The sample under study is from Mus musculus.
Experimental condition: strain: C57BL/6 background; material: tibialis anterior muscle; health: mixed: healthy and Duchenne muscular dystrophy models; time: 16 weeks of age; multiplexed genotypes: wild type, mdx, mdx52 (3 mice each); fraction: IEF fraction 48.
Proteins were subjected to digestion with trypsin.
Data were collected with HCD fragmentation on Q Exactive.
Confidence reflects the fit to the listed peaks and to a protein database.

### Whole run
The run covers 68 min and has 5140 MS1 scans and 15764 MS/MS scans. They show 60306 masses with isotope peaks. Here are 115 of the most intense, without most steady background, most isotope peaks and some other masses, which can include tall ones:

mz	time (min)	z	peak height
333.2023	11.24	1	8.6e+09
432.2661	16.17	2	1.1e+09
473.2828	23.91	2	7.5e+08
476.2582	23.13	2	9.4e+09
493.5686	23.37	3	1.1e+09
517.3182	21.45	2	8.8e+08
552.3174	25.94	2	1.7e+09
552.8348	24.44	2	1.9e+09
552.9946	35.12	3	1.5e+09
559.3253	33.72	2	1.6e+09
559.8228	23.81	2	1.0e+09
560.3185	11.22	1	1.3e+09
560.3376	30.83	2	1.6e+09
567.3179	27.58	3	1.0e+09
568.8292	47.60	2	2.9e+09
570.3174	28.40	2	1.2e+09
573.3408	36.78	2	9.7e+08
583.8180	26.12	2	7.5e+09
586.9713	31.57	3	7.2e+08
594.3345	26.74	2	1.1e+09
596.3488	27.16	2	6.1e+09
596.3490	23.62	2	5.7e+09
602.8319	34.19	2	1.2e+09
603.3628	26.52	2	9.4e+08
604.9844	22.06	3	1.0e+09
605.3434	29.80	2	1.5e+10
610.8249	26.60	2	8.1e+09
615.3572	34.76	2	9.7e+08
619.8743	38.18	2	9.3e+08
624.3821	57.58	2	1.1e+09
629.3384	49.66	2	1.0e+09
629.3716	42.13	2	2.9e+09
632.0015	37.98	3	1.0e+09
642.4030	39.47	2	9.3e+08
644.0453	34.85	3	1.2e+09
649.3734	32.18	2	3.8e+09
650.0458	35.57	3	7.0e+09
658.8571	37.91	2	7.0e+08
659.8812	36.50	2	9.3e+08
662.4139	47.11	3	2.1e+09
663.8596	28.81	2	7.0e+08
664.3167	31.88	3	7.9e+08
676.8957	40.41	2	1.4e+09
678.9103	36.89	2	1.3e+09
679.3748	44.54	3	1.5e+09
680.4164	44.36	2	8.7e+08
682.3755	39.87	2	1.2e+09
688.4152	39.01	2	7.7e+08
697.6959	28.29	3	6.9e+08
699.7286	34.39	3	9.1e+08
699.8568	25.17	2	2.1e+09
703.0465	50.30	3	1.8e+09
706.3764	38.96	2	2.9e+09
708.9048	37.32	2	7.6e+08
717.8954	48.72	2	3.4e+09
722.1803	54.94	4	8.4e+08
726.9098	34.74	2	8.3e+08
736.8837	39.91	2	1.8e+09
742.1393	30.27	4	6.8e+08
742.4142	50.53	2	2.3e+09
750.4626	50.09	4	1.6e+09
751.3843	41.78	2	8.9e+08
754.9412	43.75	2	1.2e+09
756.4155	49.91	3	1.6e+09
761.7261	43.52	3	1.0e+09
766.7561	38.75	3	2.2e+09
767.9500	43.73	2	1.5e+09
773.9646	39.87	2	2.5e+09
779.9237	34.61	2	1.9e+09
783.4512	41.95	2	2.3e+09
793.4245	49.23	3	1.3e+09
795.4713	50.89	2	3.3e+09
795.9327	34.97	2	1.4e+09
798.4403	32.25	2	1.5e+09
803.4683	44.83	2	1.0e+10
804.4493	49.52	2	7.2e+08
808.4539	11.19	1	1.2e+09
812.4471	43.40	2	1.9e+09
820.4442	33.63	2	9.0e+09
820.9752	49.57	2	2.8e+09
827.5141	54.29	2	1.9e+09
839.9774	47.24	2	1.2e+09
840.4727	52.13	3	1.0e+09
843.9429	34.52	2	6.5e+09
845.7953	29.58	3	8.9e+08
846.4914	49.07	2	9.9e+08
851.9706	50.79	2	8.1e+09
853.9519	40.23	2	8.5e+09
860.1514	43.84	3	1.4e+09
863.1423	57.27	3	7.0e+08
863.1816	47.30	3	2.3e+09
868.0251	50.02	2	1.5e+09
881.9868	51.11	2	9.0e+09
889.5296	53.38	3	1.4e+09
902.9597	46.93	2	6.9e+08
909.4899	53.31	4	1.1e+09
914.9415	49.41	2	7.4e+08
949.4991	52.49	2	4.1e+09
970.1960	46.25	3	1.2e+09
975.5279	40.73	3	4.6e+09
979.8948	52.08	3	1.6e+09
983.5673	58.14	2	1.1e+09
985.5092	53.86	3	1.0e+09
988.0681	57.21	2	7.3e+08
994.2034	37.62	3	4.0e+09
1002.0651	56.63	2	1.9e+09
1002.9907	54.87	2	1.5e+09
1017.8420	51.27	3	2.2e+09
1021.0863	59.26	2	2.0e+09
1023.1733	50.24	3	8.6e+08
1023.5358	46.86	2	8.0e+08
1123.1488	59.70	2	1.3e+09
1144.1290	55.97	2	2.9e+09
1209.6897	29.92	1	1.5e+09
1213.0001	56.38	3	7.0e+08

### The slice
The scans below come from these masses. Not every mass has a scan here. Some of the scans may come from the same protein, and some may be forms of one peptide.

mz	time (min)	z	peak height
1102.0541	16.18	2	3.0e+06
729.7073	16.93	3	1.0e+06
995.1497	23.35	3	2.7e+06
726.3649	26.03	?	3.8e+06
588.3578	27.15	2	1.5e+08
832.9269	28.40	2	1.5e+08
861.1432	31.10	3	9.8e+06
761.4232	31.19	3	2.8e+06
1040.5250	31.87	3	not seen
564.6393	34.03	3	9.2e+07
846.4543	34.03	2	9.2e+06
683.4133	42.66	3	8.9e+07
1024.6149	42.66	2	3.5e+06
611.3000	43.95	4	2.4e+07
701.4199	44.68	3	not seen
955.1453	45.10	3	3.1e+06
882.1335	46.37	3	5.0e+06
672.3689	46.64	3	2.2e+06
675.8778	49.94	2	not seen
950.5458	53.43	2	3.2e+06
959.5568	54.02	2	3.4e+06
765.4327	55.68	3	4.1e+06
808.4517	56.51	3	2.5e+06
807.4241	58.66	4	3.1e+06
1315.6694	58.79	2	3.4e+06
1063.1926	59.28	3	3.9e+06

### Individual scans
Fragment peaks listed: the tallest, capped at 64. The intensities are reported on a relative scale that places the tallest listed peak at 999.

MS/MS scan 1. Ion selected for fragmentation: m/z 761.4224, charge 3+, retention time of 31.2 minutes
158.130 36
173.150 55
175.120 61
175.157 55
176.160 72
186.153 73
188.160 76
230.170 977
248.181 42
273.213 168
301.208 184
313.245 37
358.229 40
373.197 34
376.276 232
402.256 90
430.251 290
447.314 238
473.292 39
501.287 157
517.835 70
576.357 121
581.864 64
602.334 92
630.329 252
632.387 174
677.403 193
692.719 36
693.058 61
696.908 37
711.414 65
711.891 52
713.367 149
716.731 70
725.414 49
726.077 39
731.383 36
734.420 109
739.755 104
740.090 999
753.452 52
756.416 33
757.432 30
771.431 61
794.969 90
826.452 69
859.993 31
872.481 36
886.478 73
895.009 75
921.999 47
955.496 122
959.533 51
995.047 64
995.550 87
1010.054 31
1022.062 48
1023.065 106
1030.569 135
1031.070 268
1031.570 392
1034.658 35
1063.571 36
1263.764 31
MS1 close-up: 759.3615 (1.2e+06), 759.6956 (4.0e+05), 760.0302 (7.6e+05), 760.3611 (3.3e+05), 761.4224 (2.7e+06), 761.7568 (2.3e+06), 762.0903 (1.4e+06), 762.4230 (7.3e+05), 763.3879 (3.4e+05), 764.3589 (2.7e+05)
ID: (tmt)-AEAEM(ox)LETQK(tmt)TEAK(tmt)
How sure: firm, 99%
Explained peaks: 230.17 is whole tag | 273.21 is a1 | 301.21 is b1 | 376.28 is y1 | 402.26 is a2 | 430.25 is b2 | 447.31 is y2 | 473.29 is a3 | 501.29 is b3 | 517.84 is y5^2+ | 576.36 is y3 | 581.86 is y6^2+ | 602.33 is a4 | 630.33 is b4 | 632.39 is y7^2+ | 677.40 is y4 | 696.91 is y8^2+ | 713.37 is b5-64 | 740.09 is precursor-64^3+ | 753.45 is y9^2+ | 826.45 is b6-64 | 955.50 is b7-64 | 1034.66 is y5 | 1263.76 is y7

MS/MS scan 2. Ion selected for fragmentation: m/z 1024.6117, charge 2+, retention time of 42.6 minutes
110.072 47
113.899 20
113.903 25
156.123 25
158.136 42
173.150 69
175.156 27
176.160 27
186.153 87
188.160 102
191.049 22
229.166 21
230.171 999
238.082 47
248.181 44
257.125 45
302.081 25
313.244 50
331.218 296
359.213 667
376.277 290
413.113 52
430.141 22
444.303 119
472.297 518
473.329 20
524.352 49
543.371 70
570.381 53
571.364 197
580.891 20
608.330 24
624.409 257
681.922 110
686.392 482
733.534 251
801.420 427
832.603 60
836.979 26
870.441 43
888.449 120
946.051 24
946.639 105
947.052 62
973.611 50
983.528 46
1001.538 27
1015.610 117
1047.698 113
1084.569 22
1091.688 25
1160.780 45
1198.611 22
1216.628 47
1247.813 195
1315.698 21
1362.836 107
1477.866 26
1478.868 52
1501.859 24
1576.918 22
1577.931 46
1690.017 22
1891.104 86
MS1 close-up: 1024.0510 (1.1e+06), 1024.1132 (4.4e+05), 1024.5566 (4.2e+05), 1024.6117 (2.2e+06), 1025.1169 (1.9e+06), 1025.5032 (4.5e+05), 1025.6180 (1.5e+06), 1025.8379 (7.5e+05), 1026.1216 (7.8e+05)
ID: (tmt)-ELVDDSITNVK(tmt)K(tmt)
How sure: firm, 99%
Explained peaks: 230.17 is whole tag | 331.22 is a1 | 359.21 is b1 | 376.28 is y1 | 444.30 is a2 | 472.30 is b2 | 543.37 is a3 | 571.36 is b3 | 580.89 is y6^2+ | 624.41 is y7^2+ | 681.92 is y8^2+ | 686.39 is b4 | 733.53 is y2 | 801.42 is b5 | 832.60 is y3 | 836.98 is b11^2+ | 870.44 is b6-18 | 888.45 is b6 | 946.64 is y4 | 983.53 is b7-18 | 1001.54 is b7 | 1015.61 is precursor-18^2+ | 1047.70 is y5 | 1084.57 is b8-18 | 1160.78 is y6 | 1198.61 is b9-18 | 1216.63 is b9 | 1247.81 is y7 | 1315.70 is b10 | 1362.84 is y8 | 1477.87 is y9 | 1690.02 is y11

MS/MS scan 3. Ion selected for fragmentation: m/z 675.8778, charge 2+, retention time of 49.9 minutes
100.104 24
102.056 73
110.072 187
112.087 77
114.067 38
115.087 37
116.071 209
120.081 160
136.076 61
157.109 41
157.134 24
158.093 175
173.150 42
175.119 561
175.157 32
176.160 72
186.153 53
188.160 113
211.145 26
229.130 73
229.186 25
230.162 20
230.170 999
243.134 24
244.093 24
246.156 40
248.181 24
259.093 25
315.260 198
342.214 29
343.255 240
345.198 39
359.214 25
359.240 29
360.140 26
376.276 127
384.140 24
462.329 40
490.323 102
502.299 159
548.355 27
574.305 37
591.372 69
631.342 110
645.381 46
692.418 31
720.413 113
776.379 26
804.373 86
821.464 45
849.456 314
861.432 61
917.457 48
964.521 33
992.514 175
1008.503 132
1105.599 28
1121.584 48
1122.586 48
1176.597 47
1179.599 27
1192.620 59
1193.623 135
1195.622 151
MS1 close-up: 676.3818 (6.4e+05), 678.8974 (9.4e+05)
ID: (tmt)-LFTEEE(me)LAR
How sure: good, 90%
Explained peaks: 102.06 is immonium E | 112.09 is immonium R-17 | 120.08 is immonium F | 157.11 is y1-18 | 158.09 is y1-17 | 175.12 is y1 | 229.13 is y2-17 | 230.17 is whole tag | 246.16 is y2 | 259.09 is internal-EE | 315.26 is a1 | 342.21 is y3-17 | 343.26 is b1 | 359.24 is y3 | 360.14 is internal-TEE | 462.33 is a2 | 490.32 is b2 | 502.30 is y4 | 591.37 is b3 | 631.34 is y5 | 692.42 is a4 | 720.41 is b4 | 821.46 is a5 | 849.46 is b5 | 861.43 is y7 | 964.52 is a6 | 992.51 is b6 | 1008.50 is y8 | 1105.60 is b7

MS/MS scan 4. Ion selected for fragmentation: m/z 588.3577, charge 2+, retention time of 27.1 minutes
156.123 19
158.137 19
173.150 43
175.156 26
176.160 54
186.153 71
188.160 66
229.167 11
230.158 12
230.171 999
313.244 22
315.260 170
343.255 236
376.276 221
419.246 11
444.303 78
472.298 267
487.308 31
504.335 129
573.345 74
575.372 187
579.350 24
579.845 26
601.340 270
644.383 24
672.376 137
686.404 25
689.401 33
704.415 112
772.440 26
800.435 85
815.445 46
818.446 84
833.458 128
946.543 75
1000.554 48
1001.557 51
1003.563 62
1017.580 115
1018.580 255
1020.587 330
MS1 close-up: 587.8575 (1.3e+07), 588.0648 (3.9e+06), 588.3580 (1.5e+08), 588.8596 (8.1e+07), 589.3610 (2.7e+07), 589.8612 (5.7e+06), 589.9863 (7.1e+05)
ID: (tmt)-LGSNAAGK(tmt)
How sure: speculative, 30%
Other possibilities: something unlisted (fair, 70%)
Explained peaks: 230.17 is whole tag | 315.26 is a1 | 343.26 is b1 | 376.28 is y1 | 487.31 is b3 | 504.34 is y3 | 575.37 is y4 | 579.35 is precursor-18^2+ | 579.85 is precursor-17^2+ | 601.34 is b4 | 672.38 is b5 | 689.40 is y5 | 800.44 is b7 | 815.45 is y7-18 | 833.46 is y7

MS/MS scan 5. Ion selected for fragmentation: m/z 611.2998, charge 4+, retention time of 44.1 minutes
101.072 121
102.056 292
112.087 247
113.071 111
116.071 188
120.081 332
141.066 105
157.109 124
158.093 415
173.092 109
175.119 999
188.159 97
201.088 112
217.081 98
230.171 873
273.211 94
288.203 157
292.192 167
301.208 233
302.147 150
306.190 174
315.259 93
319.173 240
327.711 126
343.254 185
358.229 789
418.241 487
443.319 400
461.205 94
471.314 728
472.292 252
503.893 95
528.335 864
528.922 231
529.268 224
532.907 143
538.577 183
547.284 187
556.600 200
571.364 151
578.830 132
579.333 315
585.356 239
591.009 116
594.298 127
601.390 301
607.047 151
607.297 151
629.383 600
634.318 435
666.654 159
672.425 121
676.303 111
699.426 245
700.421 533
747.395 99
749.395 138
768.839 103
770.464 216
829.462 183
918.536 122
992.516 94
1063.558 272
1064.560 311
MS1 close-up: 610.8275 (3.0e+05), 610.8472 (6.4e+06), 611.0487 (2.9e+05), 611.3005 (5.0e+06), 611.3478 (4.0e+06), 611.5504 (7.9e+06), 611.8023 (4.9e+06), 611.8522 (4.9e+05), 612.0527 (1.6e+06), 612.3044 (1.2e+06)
ID: unassigned

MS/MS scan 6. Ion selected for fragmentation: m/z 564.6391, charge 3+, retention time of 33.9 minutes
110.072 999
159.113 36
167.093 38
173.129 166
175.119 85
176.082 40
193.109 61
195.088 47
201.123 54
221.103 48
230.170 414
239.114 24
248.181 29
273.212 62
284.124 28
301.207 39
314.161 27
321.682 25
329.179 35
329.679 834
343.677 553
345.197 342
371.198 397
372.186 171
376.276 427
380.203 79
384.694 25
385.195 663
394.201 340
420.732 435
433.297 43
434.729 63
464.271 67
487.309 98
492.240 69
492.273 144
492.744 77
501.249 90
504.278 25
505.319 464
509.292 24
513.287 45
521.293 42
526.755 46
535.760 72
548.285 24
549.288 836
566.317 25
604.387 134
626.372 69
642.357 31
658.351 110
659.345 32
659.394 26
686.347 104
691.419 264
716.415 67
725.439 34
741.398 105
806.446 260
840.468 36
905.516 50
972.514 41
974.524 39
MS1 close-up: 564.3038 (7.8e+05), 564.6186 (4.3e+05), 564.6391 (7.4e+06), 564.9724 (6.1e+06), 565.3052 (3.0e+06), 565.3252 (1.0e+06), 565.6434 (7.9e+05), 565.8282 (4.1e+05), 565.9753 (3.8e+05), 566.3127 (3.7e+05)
ID: (tmt)-DFGHTVDSVEK(tmt)
How sure: firm, 99%
Explained peaks: 110.07 is immonium H | 167.09 is internal-GH-28 | 173.13 is internal-TV-28 | 195.09 is internal-GH | 201.12 is internal-TV | 221.10 is internal-HT-18 | 230.17 is whole tag | 239.11 is internal-HT | 343.68 is b4^2+ | 345.20 is b1 | 376.28 is y1 | 385.20 is b5-18^2+ | 394.20 is b5^2+ | 434.73 is b6-18^2+ | 464.27 is a2 | 487.31 is y2-18 | 492.24 is b7-18^2+ | 492.74 is b7-18^2+ iso1 | 501.25 is b7^2+ | 505.32 is y2 | 521.29 is a3 | 535.76 is b8-18^2+ | 549.29 is b3 | 604.39 is y3 | 658.35 is a4 | 686.35 is b4 | 691.42 is y4 | 806.45 is y5 | 905.52 is y6

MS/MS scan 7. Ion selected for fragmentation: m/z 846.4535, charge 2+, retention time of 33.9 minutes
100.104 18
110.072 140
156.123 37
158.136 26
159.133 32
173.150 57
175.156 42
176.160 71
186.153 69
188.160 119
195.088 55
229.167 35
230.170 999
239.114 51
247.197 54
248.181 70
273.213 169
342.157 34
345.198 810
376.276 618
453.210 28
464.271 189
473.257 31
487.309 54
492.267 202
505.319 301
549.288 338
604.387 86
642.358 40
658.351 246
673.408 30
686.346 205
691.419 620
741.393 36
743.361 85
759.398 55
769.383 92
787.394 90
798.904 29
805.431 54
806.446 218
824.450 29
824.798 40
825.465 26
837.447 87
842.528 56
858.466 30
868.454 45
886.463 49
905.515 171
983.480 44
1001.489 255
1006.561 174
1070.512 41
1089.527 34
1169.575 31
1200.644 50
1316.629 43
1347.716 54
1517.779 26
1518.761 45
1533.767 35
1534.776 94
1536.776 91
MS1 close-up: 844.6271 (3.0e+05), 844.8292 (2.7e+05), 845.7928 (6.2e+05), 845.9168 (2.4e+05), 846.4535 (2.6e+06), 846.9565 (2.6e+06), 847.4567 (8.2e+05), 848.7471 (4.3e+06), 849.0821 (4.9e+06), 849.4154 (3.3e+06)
The same neutral mass as scan 6, at another charge and at about the same time. The peaks in common include that scan's b3, b4, y1, y2, y3, y4, y5 and y6.
ID: (tmt)-DFGHTVDSVEK(tmt)
How sure: firm, 99%
Explained peaks: 110.07 is immonium H | 195.09 is internal-GH | 230.17 is whole tag | 239.11 is internal-HT | 342.16 is internal-FGH | 345.20 is b1 | 376.28 is y1 | 453.21 is internal-HTVD | 464.27 is a2 | 487.31 is y2-18 | 492.27 is b2 | 505.32 is y2 | 549.29 is b3 | 604.39 is y3 | 658.35 is a4 | 673.41 is y4-18 | 686.35 is b4 | 691.42 is y4 | 759.40 is a5 | 769.38 is b5-18 | 787.39 is b5 | 806.45 is y5 | 837.45 is precursor-18^2+ | 858.47 is a6 | 868.45 is b6-18 | 886.46 is b6 | 905.52 is y6 | 983.48 is b7-18 | 1001.49 is b7 | 1006.56 is y7 | 1070.51 is b8-18 | 1169.58 is b9-18 | 1200.64 is y9 | 1316.63 is b10 | 1347.72 is y10

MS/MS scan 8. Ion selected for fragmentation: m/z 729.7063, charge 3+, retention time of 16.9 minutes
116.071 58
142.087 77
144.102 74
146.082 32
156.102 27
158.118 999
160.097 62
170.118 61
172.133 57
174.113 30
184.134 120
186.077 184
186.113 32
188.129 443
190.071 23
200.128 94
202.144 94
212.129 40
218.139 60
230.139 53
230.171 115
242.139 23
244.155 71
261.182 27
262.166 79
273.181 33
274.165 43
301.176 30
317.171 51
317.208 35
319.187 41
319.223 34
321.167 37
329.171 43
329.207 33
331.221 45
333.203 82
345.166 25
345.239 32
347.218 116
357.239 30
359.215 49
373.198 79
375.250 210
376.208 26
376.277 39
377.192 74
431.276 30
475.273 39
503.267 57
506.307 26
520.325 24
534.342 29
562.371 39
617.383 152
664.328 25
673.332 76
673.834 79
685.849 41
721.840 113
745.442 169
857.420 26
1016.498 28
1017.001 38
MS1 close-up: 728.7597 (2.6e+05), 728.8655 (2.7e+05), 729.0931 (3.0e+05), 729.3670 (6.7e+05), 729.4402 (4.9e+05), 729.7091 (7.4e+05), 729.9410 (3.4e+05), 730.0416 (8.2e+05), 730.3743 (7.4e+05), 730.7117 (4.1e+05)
ID: (tmt)-EGSPGAEGSP(ox)GRDGAP(ox)GAK(tmt)
How sure: speculative, 20%
Other possibilities: (tmt)-EGSP(ox)GAEGSPGRDGAP(ox)GAK(tmt) (speculative, 15%); something unlisted (fair, 65%)
The peaks do not settle the modification site.
Explained peaks for the leading candidate: 230.17 is whole tag | 244.16 is y3-17^2+ | 331.22 is a1 | 359.22 is b1 | 376.28 is y1 | 475.27 is a3 | 503.27 is b3 | 617.38 is y4 | 664.33 is b12^2+ | 721.84 is b13^2+ | 745.44 is y6 | 857.42 is b7

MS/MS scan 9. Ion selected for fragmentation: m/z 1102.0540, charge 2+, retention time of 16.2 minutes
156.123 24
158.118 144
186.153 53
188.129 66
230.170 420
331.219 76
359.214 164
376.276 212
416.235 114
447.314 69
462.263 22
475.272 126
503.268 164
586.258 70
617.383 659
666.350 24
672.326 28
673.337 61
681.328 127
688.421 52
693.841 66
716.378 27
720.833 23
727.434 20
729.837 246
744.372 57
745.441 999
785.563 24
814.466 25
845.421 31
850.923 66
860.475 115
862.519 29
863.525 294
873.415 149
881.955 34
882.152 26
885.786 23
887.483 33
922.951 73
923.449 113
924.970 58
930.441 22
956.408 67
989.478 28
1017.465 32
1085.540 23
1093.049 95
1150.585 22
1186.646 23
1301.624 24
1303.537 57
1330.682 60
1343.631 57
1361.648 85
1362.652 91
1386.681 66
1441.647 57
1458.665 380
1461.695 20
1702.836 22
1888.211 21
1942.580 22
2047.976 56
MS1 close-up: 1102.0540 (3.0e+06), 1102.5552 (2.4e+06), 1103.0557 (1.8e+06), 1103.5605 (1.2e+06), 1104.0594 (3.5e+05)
ID: (tmt)-EGSP(ox)GAEGSP(ox)GRDGAP(ox)GAK(tmt)
How sure: fair, 75%
Other possibilities: something unlisted (speculative, 25%)
Explained peaks: 230.17 is whole tag | 331.22 is a1 | 359.21 is b1 | 376.28 is y1 | 416.24 is b2 | 447.31 is y2 | 475.27 is a3 | 503.27 is b3 | 617.38 is y4 | 672.33 is b12^2+ | 673.34 is b5 | 688.42 is y5 | 716.38 is a6 | 720.83 is b13-18^2+ | 729.84 is b13^2+ | 744.37 is b6 | 745.44 is y6 | 845.42 is a7 | 850.92 is y16^2+ | 860.48 is y7 | 873.42 is b7 | 922.95 is y18^2+ | 923.45 is y18^2+ iso1 | 930.44 is b8 | 989.48 is a9 | 1017.47 is b9 | 1093.05 is precursor-18^2+ | 1186.65 is y10 | 1330.68 is y12 | 1343.63 is b12 | 1441.65 is b13-17 | 1458.67 is b13

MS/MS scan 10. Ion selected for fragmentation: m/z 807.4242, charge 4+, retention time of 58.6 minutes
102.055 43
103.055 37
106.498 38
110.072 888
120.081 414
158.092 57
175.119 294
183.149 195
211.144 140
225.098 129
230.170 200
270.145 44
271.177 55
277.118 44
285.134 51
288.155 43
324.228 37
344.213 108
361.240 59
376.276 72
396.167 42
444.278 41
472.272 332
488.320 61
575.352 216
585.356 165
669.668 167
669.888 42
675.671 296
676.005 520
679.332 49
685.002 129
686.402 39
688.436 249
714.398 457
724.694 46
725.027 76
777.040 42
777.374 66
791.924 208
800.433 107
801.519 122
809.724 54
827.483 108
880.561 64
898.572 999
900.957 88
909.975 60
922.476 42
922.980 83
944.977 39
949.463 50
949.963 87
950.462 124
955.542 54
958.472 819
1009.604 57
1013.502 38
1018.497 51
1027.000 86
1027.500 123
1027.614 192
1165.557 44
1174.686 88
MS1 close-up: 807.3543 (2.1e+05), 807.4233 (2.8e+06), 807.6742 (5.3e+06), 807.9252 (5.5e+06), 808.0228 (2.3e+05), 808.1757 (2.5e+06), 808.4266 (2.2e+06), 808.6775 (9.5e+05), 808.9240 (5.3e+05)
ID: (tmt)-NQLEIQNLREDW(diox)DHFEPLLSSLLR
How sure: good, 90%
Explained peaks: 102.06 is immonium E | 110.07 is immonium H | 120.08 is immonium F | 158.09 is y1-17 | 175.12 is y1 | 183.15 is internal-PL-28 | 211.14 is internal-PL | 230.17 is whole tag | 270.15 is internal-LSS-18 | 271.18 is y2-17 | 277.12 is internal-FE | 285.13 is internal-HF | 288.16 is internal-LSS | 324.23 is internal-PLL | 344.21 is b1 | 444.28 is a2 | 472.27 is b2 | 488.32 is y4 | 575.35 is y5 | 585.36 is b3 | 669.89 is b9^2+ | 685.00 is b14^3+ | 686.40 is a4 | 688.44 is y6 | 714.40 is b4 | 777.04 is b16^3+ | 777.37 is b16^3+ iso1 | 791.92 is b11^2+ | 801.52 is y7 | 827.48 is b5 | 880.56 is y8-18 | 898.57 is y8 | 900.96 is b12^2+ | 949.46 is b13-18^2+ | 949.96 is b13-17^2+ | 950.46 is b13-17^2+ iso1 | 955.54 is b6 | 958.47 is b13^2+ | 1009.60 is y9-18 | 1018.50 is b14-17^2+ | 1027.00 is b14^2+ | 1027.50 is b14^2+ iso1 | 1027.61 is y9 | 1174.69 is y10

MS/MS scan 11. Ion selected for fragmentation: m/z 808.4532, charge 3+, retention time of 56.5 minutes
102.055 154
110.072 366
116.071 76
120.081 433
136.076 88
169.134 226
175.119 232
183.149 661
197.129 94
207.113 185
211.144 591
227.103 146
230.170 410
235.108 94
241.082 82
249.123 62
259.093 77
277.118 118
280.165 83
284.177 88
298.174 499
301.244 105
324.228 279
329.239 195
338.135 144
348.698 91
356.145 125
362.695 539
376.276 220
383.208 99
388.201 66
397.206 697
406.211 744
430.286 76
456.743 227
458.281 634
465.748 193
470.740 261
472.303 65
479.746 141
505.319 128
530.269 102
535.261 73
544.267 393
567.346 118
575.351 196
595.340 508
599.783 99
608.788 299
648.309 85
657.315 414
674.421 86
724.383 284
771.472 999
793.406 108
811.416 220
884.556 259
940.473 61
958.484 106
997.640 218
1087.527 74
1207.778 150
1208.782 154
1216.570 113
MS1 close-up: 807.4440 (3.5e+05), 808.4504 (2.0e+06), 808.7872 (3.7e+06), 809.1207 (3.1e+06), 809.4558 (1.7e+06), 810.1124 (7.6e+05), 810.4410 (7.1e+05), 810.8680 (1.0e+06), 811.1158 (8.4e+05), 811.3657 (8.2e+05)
ID: (tmt)-VEHESFEEPILLPVTLSVR
How sure: firm, 99%
Explained peaks: 102.06 is immonium E | 110.07 is immonium H | 120.08 is immonium F | 169.13 is internal-PV-28 | 175.12 is y1 | 183.15 is internal-PI-28 | 197.13 is internal-PV | 207.11 is internal-SF-28 | 211.14 is internal-PI | 227.10 is internal-EP | 230.17 is whole tag | 235.11 is internal-SF | 241.08 is internal-EE-18 | 249.12 is internal-FE-28 | 259.09 is internal-EE | 277.12 is internal-FE | 298.17 is b3^2+ | 301.24 is a1 | 324.23 is internal-PIL | 329.24 is b1 | 338.14 is internal-EEP-18 | 356.15 is internal-EEP | 362.70 is b4^2+ | 397.21 is b5-18^2+ | 406.21 is b5^2+ | 430.29 is a2 | 458.28 is b2 | 470.74 is b6-18^2+ | 479.75 is b6^2+ | 535.26 is b7-18^2+ | 544.27 is b7^2+ | 567.35 is a3 | 575.35 is y5 | 595.34 is b3 | 599.78 is b8-18^2+ | 608.79 is b8^2+ | 648.31 is b9-18^2+ | 657.32 is b9^2+ | 674.42 is y6 | 724.38 is b4 | 771.47 is y7 | 793.41 is b5-18 | 811.42 is b5 | 884.56 is y8 | 940.47 is b6-18 | 958.48 is b6 | 997.64 is y9 | 1087.53 is b7 | 1207.78 is y11 | 1208.78 is y11 iso1 | 1216.57 is b8

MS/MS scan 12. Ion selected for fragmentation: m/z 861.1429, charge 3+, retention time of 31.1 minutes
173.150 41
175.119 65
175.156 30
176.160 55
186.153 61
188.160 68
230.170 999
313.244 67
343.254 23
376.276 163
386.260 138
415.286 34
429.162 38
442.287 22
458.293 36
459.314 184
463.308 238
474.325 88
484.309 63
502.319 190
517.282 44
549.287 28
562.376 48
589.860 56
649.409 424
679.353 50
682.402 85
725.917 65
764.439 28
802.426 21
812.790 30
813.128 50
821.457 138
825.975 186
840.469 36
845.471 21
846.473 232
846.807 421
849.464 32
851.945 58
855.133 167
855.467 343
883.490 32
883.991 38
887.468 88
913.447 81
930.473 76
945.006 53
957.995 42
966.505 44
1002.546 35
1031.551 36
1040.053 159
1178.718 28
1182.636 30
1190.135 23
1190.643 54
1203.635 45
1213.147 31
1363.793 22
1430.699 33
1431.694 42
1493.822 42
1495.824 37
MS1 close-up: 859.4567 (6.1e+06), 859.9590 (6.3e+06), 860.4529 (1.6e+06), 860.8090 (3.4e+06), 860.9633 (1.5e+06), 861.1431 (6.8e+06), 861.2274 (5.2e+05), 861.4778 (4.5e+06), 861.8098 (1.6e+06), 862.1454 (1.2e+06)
ID: no peptide assigned

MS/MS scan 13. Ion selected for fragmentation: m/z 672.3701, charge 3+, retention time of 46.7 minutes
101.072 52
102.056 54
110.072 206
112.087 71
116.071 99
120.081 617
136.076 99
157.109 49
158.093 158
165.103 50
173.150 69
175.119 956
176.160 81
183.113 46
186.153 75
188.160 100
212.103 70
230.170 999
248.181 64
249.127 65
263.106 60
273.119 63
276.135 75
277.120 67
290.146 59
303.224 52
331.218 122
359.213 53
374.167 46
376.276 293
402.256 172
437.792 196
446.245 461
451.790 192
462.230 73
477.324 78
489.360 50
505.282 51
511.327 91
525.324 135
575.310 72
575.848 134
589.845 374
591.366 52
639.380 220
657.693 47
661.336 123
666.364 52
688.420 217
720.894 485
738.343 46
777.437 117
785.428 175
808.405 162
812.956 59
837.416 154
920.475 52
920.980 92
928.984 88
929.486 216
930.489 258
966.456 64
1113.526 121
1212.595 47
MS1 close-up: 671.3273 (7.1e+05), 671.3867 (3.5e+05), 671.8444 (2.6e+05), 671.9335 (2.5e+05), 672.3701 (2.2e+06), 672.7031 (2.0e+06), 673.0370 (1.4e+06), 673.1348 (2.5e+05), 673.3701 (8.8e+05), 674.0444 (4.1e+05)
ID: (tmt)-TDK(tmt)VFEVM(diox)LATDR
How sure: good, 90%
Explained peaks: 102.06 is immonium E | 112.09 is immonium R-17 | 120.08 is immonium F | 157.11 is y1-18 | 158.09 is y1-17 | 175.12 is y1 | 230.17 is whole tag | 263.11 is internal-VM(diox) | 273.12 is y2-17 | 277.12 is internal-FE | 290.15 is y2 | 303.22 is a1 | 331.22 is b1 | 374.17 is y3-17 | 402.26 is b3^2+ | 446.25 is b2 | 451.79 is b4^2+ | 462.23 is y4 | 525.32 is b5^2+ | 575.31 is y5 | 589.85 is b6^2+ | 639.38 is b7^2+ | 666.36 is precursor-18^3+ | 720.89 is b8^2+ | 738.34 is y6 | 777.44 is b9^2+ | 785.43 is y11^2+ | 812.96 is b10^2+ | 837.42 is y7 | 966.46 is y8 | 1113.53 is y9 | 1212.60 is y10

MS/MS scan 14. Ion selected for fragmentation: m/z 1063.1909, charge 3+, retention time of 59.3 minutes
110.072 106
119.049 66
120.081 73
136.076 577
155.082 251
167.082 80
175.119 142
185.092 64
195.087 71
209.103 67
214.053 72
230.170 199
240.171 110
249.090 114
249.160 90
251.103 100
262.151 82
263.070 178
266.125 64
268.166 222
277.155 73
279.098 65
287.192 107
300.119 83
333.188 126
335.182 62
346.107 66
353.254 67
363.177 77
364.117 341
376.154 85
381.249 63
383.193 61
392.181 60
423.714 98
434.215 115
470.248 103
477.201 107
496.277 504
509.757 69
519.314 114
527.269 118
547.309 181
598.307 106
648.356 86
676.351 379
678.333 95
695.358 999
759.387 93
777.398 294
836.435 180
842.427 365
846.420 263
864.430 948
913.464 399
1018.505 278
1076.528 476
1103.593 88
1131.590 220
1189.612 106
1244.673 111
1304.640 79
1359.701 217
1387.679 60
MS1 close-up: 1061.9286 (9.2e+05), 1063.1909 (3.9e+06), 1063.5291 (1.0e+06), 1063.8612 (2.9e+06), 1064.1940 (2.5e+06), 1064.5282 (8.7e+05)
ID: (tmt)-GPYETSPGLLDYLTM(ox)DIYAFPAGHASR
How sure: firm, 99%
Explained peaks: 110.07 is immonium H | 120.08 is immonium F | 136.08 is immonium Y | 155.08 is internal-PG | 167.08 is internal-SP-18 | 175.12 is y1 | 185.09 is internal-SP | 195.09 is internal-GH | 209.10 is internal-HA | 230.17 is whole tag | 249.09 is internal-TM(ox) | 249.16 is internal-YL-28 | 251.10 is internal-DY-28 | 262.15 is y2 | 263.07 is internal-M(ox)D | 266.13 is internal-AGH | 268.17 is internal-PGL | 277.16 is internal-YL | 279.10 is internal-DY | 287.19 is b1 | 333.19 is y3 | 346.11 is internal-TM(ox)D-18 | 363.18 is internal-PAGH | 364.12 is internal-TM(ox)D | 376.15 is internal-M(ox)DI | 381.25 is internal-PGLL | 392.18 is internal-LDY | 434.22 is internal-PAGHA | 470.25 is y4 | 477.20 is internal-LTM(ox)D | 496.28 is internal-PGLLD | 519.31 is a3 | 527.27 is y5 | 547.31 is b3 | 598.31 is y6 | 648.36 is a4 | 676.35 is b4 | 678.33 is y7-17 | 695.36 is y7 | 759.39 is b5-18 | 777.40 is b5 | 836.44 is a6 | 842.43 is y8 | 846.42 is b6-18 | 864.43 is b6 | 913.46 is y9 | 1018.51 is b8 | 1076.53 is y10 | 1103.59 is a9 | 1131.59 is b9 | 1189.61 is y11 | 1244.67 is b10 | 1304.64 is y12 | 1359.70 is b11 | 1387.68 is y13-64

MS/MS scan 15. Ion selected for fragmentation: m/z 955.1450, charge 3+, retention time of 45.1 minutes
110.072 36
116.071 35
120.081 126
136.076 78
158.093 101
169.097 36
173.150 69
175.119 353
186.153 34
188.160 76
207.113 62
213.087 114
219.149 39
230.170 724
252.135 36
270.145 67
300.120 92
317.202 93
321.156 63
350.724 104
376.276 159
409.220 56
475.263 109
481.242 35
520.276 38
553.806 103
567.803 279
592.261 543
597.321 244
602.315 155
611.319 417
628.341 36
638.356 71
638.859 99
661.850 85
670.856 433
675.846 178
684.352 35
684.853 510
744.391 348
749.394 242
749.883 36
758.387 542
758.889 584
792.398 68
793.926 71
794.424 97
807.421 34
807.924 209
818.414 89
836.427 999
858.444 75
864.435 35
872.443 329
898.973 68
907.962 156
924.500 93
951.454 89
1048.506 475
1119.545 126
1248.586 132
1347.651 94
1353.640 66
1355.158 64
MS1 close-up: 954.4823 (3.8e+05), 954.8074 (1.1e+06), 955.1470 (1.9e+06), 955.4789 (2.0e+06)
ID: (tmt)-SC(cam)DK(tmt)GQSFFVEAPDSPATAAYR as its M+1 isotope
How sure: firm, 99%
Explained peaks: 120.08 is immonium F | 136.08 is immonium Y | 158.09 is y1-17 | 169.10 is internal-AP | 175.12 is y1 | 213.09 is internal-PD | 230.17 is whole tag | 252.14 is internal-PAT-18 | 270.15 is internal-PAT | 300.12 is internal-PDS | 317.20 is b1 | 321.16 is y2-17 | 409.22 is y3 | 475.26 is b4^2+ | 481.24 is internal-SFFV | 567.80 is b6^2+ | 592.26 is b3 | 602.32 is b7-18^2+ | 611.32 is b7^2+ | 675.85 is b8-18^2+ | 684.85 is b8^2+ | 749.39 is y7 | 758.39 is b9^2+ | 758.89 is b9^2+ iso1 | 807.92 is b10^2+ | 818.41 is y8-18 | 836.43 is y8 | 872.44 is b11^2+ | 907.96 is b12^2+ | 951.45 is y9 | 1048.51 is y10 | 1119.55 is y11 | 1248.59 is y12 | 1347.65 is y13

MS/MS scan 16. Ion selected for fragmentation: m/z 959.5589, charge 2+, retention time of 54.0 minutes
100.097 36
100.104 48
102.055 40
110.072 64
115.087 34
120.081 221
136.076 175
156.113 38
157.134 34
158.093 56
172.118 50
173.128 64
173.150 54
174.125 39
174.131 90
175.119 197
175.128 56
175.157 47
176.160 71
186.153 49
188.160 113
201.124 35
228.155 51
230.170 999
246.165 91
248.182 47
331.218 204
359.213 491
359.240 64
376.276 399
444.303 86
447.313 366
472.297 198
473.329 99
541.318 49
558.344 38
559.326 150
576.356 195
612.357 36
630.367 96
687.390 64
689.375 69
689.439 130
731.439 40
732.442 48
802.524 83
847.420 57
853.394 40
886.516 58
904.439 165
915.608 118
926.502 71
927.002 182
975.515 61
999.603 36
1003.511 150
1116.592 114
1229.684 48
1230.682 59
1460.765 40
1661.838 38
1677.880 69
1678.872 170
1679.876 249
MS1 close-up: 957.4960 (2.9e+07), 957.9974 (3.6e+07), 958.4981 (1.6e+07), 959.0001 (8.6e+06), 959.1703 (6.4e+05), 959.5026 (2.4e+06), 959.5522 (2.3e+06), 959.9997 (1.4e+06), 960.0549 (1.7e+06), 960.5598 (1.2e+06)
ID: (tmt)-EISAGC(cam)GVLLIEAK(tmt)
How sure: firm, 99%
Explained peaks: 102.06 is immonium E | 173.13 is internal-IS-28 | 201.12 is internal-IS | 230.17 is whole tag | 331.22 is a1 | 359.21 is b1 | 376.28 is y1 | 444.30 is a2 | 447.31 is y2 | 472.30 is b2 | 541.32 is b3-18 | 558.34 is y3-18 | 559.33 is b3 | 576.36 is y3 | 612.36 is b4-18 | 630.37 is b4 | 687.39 is b5 | 689.44 is y4 | 802.52 is y5 | 847.42 is b6 | 904.44 is b7 | 915.61 is y6 | 975.52 is a8 | 1003.51 is b8 | 1116.59 is b9 | 1229.68 is b10 | 1230.68 is b10 iso1

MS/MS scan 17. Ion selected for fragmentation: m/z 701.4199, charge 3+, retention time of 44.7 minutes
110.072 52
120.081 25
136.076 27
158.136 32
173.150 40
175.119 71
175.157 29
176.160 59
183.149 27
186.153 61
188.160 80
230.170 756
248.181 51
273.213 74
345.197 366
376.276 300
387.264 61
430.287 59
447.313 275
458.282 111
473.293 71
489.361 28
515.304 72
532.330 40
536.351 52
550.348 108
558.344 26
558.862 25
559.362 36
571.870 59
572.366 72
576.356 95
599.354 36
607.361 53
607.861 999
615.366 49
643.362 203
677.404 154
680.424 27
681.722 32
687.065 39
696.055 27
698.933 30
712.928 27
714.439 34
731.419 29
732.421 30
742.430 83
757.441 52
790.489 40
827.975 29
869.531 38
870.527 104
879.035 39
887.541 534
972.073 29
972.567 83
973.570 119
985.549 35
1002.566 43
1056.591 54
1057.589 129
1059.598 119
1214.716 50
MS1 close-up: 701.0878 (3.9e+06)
ID: (tmt)-DLGQVK(tmt)DPLTEAK(tmt) as its M+1 isotope
How sure: firm, 99%
Explained peaks: 230.17 is whole tag | 345.20 is b1 | 376.28 is y1 | 430.29 is a2 | 447.31 is y2 | 458.28 is b2 | 473.29 is internal-K(tmt)D | 515.30 is b3 | 550.35 is b6^2+ | 558.34 is y3-18 | 576.36 is y3 | 599.35 is b7-17^2+ | 607.86 is b7^2+ | 615.37 is a4 | 643.36 is b4 | 677.40 is y4 | 712.93 is b9^2+ | 714.44 is a5 | 742.43 is b5 | 790.49 is y5 | 827.98 is b11^2+ | 869.53 is y6-18 | 870.53 is y6-18 iso1 | 879.04 is y12^2+ | 887.54 is y6 | 985.55 is y7-17 | 1002.57 is y7 | 1214.72 is b7

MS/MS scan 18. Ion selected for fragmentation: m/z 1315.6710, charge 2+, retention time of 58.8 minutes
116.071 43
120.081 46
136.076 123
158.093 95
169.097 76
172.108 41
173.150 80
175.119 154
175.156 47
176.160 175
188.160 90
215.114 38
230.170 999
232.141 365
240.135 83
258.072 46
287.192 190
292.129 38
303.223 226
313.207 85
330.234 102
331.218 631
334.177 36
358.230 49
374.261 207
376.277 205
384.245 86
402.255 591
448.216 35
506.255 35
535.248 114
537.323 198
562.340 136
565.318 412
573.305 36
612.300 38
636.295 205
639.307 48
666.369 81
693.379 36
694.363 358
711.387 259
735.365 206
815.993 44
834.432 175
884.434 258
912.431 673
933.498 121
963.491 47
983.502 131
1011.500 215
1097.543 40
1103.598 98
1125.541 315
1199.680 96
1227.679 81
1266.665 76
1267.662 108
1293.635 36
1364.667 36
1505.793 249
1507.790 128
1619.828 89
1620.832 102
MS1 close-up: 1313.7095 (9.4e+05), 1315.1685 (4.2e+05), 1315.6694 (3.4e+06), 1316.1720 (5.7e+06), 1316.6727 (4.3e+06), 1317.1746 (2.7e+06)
ID: (tmt)-TAYEW(diox)VNPAAYGLVVVTSSEGR
How sure: good, 90%
Explained peaks: 136.08 is immonium Y | 158.09 is y1-17 | 169.10 is internal-PA | 175.12 is y1 | 215.11 is y2-17 | 230.17 is whole tag | 232.14 is y2 | 240.14 is internal-PAA | 292.13 is internal-AYG | 303.22 is a1 | 331.22 is b1 | 334.18 is internal-YGL | 374.26 is a2 | 384.25 is b2-18 | 402.26 is b2 | 448.22 is y4 | 535.25 is y5 | 537.32 is a3 | 565.32 is b3 | 573.31 is internal-PAAYGL | 636.30 is y6 | 666.37 is a4 | 694.36 is b4 | 735.37 is y7 | 834.43 is y8 | 884.43 is a5 | 912.43 is b5 | 933.50 is y9 | 983.50 is a6 | 1011.50 is b6 | 1097.54 is a7 | 1103.60 is y11 | 1125.54 is b7 | 1266.67 is y12 | 1267.66 is y12 iso1 | 1293.64 is b9 | 1364.67 is b10 | 1505.79 is y15 | 1619.83 is y16 | 1620.83 is y16 iso1

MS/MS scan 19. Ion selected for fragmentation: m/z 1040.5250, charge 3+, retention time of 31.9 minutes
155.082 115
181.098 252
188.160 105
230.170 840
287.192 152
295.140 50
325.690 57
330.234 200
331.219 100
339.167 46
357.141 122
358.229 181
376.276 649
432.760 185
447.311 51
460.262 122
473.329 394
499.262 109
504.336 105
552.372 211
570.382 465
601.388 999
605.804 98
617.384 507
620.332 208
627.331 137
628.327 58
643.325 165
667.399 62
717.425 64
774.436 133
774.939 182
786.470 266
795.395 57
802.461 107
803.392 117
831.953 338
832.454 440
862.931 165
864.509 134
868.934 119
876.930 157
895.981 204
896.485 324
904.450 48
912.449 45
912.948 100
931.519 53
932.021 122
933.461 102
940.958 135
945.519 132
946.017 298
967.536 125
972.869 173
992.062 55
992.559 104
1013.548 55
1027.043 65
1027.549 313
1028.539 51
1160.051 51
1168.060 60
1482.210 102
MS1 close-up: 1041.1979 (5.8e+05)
ID: (tmt)-GAP(ox)GDRGEAGPP(ox)GPAGFAGPP(ox)GADGQPGAK(tmt)
How sure: speculative, 25%
Other possibilities: (tmt)-GAP(ox)GDRGEAGPP(ox)GPAGFAGPPGADGQP(ox)GAK(tmt) (speculative, 10%); something unlisted (fair, 65%)
The peaks do not settle the modification site.
Explained peaks for the leading candidate: 230.17 is whole tag | 287.19 is b1 | 330.23 is a2 | 339.17 is internal-AGPP(ox) | 357.14 is internal-AP(ox)GD | 358.23 is b2 | 376.28 is y1 | 447.31 is y2 | 504.34 is y3 | 601.39 is y4 | 605.80 is b11^2+ | 620.33 is y11^2+ | 643.33 is b5 | 786.47 is y6 | 803.39 is b16^2+ | 876.93 is b17^2+ | 912.45 is b18^2+ | 940.96 is b19^2+

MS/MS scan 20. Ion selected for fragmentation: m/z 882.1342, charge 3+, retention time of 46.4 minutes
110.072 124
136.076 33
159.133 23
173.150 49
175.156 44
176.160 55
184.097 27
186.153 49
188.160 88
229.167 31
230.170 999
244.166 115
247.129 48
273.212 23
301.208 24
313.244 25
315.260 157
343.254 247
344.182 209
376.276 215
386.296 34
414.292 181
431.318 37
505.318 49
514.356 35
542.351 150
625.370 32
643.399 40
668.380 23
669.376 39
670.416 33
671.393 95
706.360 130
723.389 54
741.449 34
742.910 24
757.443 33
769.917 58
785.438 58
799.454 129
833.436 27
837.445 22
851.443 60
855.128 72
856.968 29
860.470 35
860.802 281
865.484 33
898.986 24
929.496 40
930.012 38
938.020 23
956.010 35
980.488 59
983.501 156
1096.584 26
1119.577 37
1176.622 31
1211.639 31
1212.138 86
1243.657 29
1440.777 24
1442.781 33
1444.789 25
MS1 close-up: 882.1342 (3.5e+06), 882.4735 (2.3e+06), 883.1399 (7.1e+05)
ID: (tmt)-LAQENM(ox)DLFK(tmt)EQW(diox)EK(tmt)
How sure: good, 90%
Explained peaks: 230.17 is whole tag | 315.26 is a1 | 343.25 is b1 | 376.28 is y1 | 386.30 is a2 | 414.29 is b2 | 505.32 is y2 | 514.36 is a3 | 542.35 is b3 | 643.40 is a4 | 669.38 is y6^2+ | 671.39 is b4 | 706.36 is y3-17 | 723.39 is y3 | 742.91 is y7^2+ | 757.44 is a5 | 785.44 is b5 | 799.45 is y8^2+ | 833.44 is y4-18 | 851.44 is y4 | 856.97 is y9^2+ | 860.80 is precursor-64^3+ | 980.49 is y5 | 983.50 is b7-64 | 1096.58 is b8-64 | 1243.66 is b9-64

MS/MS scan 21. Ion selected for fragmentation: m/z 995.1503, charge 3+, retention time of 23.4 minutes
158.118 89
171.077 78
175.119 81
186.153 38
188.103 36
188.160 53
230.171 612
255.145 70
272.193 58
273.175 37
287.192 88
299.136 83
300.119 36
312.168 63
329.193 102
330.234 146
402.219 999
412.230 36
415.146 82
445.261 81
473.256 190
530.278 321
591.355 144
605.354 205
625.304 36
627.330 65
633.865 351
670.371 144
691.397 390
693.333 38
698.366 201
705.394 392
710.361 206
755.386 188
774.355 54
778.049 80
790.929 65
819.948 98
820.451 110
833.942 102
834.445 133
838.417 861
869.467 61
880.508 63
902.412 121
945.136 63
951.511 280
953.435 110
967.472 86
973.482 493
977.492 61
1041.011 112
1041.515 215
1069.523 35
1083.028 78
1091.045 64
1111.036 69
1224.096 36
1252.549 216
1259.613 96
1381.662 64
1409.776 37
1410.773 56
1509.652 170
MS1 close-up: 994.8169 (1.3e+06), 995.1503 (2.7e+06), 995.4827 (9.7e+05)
ID: none found

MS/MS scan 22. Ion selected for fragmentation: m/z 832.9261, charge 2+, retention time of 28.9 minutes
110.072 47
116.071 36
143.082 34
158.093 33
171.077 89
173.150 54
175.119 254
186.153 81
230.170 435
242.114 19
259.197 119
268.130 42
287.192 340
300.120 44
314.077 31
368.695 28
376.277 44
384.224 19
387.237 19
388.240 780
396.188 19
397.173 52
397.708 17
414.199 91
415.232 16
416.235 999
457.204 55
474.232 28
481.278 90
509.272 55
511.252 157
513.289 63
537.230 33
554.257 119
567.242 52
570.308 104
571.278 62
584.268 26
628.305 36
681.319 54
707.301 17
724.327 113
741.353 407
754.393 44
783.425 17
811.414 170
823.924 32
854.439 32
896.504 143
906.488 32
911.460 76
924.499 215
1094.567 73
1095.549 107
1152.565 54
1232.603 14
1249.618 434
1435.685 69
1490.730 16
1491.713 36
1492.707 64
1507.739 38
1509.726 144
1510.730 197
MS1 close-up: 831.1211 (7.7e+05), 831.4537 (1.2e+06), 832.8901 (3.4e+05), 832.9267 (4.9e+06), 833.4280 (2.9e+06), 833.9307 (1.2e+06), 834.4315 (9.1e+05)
ID: (tmt)-GEPGPSGLP(ox)GPP(ox)GER
How sure: fair, 75%
Other possibilities: something unlisted (speculative, 25%)
Explained peaks: 143.08 is internal-P(ox)G-28 | 158.09 is y1-17 | 171.08 is internal-P(ox)G | 175.12 is y1 | 230.17 is whole tag | 242.11 is internal-GPS | 259.20 is a1 | 268.13 is internal-P(ox)GP | 287.19 is b1 | 300.12 is internal-P(ox)GE | 388.24 is a2 | 396.19 is internal-PGPSG | 397.17 is internal-PP(ox)GE | 416.24 is b2 | 457.20 is y4-17 | 474.23 is y4 | 509.27 is internal-PGPSGL | 513.29 is b3 | 554.26 is y5-17 | 567.24 is internal-P(ox)GPP(ox)GE | 570.31 is b4 | 571.28 is y5 | 628.31 is y6 | 681.32 is y14-17^2+ | 724.33 is y7-17 | 741.35 is y7 | 754.39 is b6 | 783.43 is a7 | 811.41 is b7 | 823.92 is precursor-18^2+ | 854.44 is y8 | 896.50 is a8 | 906.49 is b8-18 | 911.46 is y9 | 924.50 is b8 | 1094.57 is b10 | 1095.55 is y11 | 1152.57 is y12 | 1249.62 is y13 | 1490.73 is b14

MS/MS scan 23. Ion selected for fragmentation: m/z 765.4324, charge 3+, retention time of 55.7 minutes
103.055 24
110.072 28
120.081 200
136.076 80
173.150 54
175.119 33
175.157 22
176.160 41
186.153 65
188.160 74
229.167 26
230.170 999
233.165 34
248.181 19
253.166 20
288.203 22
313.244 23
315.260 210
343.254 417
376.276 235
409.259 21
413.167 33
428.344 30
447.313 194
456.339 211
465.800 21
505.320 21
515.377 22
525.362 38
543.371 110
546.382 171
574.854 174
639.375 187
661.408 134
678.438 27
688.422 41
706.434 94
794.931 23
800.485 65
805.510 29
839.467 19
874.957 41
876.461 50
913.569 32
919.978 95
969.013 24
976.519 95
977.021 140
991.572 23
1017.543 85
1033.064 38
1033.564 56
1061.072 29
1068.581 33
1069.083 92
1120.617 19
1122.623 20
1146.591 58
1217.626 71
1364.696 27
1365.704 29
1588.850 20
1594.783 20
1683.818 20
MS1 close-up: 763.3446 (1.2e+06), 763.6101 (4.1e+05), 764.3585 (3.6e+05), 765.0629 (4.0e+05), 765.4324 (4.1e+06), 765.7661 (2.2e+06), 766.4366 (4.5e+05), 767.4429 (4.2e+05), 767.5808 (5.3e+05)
ID: (tmt)-LLSYVD(-h2o)DEAFIRDVAK(tmt)
How sure: tentative, 45%
Other possibilities: (tmt)-LLSYVDD(-h2o)EAFIRDVAK(tmt) (tentative, 45%)
The peaks do not settle the modification site.
Explained peaks for the leading candidate: 120.08 is immonium F | 136.08 is immonium Y | 230.17 is whole tag | 315.26 is a1 | 343.25 is b1 | 376.28 is y1 | 409.26 is y5^2+ | 428.34 is a2 | 447.31 is y2 | 456.34 is b2 | 465.80 is y6^2+ | 515.38 is a3 | 525.36 is b3-18 | 543.37 is b3 | 546.38 is y3 | 574.85 is y8^2+ | 639.38 is y9^2+ | 661.41 is y4 | 678.44 is a4 | 688.42 is b4-18 | 706.43 is b4 | 794.93 is y12^2+ | 800.49 is y5-17 | 805.51 is b5 | 874.96 is b13^2+ | 876.46 is y13^2+ | 913.57 is y6-17 | 919.98 is y14^2+ | 976.52 is y15^2+ | 977.02 is y15^2+ iso1 | 1017.54 is b7 | 1146.59 is b8 | 1217.63 is b9 | 1364.70 is b10 | 1365.70 is b10 iso1 | 1588.85 is y12

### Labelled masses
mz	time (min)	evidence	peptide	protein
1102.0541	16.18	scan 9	(tmt)-EGSP(ox)GAEGSP(ox)GRDGAP(ox)GAK(tmt) (uncertain)	Col1a1, if the peptide is right
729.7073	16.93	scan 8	(tmt)-EGSPGAEGSP(ox)GRDGAP(ox)GAK(tmt) (only a guess)	Col1a1, if the peptide is right
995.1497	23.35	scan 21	unknown	-
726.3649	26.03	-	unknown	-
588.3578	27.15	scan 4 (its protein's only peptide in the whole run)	(tmt)-LGSNAAGK(tmt) (only a guess)	Irs3, if the peptide is right (rests on one peptide)
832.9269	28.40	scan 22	(tmt)-GEPGPSGLP(ox)GPP(ox)GER (uncertain)	Col1a1, if the peptide is right
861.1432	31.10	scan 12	unknown	-
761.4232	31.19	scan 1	(tmt)-AEAEM(ox)LETQK(tmt)TEAK(tmt)	Ehbp1l1
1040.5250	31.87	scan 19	(tmt)-GAP(ox)GDRGEAGPP(ox)GPAGFAGPP(ox)GADGQPGAK(tmt) (only a guess)	Col1a1, if the peptide is right
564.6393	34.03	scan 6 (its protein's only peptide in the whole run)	(tmt)-DFGHTVDSVEK(tmt)	Sptb (rests on one peptide)
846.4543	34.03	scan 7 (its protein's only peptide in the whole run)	(tmt)-DFGHTVDSVEK(tmt)	Sptb (rests on one peptide)
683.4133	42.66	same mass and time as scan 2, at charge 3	(tmt)-ELVDDSITNVK(tmt)K(tmt)	Pcmt1
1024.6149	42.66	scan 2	(tmt)-ELVDDSITNVK(tmt)K(tmt)	Pcmt1
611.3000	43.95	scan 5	unknown	-
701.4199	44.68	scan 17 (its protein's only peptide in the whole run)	(tmt)-DLGQVK(tmt)DPLTEAK(tmt) as its M+1 isotope	Akap9 (rests on one peptide)
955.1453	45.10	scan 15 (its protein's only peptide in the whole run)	(tmt)-SC(cam)DK(tmt)GQSFFVEAPDSPATAAYR as its M+1 isotope	Nubp1 (rests on one peptide)
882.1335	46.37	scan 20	(tmt)-LAQENM(ox)DLFK(tmt)EQW(diox)EK(tmt)	Ctnna1
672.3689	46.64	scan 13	(tmt)-TDK(tmt)VFEVM(diox)LATDR	Pcmt1
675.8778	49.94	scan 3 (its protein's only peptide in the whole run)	(tmt)-LFTEEE(me)LAR	Nenf (rests on one peptide)
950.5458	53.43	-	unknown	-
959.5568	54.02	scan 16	(tmt)-EISAGC(cam)GVLLIEAK(tmt)	Ehbp1l1
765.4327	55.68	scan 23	(tmt)-LLSYVD(-h2o)DEAFIRDVAK(tmt) (site uncertain)	Pygm
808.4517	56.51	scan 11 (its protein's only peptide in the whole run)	(tmt)-VEHESFEEPILLPVTLSVR	Nectin2 (rests on one peptide)
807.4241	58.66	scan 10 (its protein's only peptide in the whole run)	(tmt)-NQLEIQNLREDW(diox)DHFEPLLSSLLR	Pdpr (rests on one peptide)
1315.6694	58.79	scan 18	(tmt)-TAYEW(diox)VNPAAYGLVVVTSSEGR	Hectd1
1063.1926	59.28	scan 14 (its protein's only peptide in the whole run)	(tmt)-GPYETSPGLLDYLTM(ox)DIYAFPAGHASR	Plpp7 (rests on one peptide)

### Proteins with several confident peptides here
- Scans 1 and 16: 2 peptides of EH domain binding protein 1-like 1 (Ehbp1l1, E9QP49). These scans cover residues 792-805 and 1011-1024 of its 1718 residues.
- Scans 2 and 13: 2 peptides of Protein-L-isoaspartate(D-aspartate) O-methyltransferase (Pcmt1, P23506). These scans cover residues 25-37 and 114-125 of its 227 residues.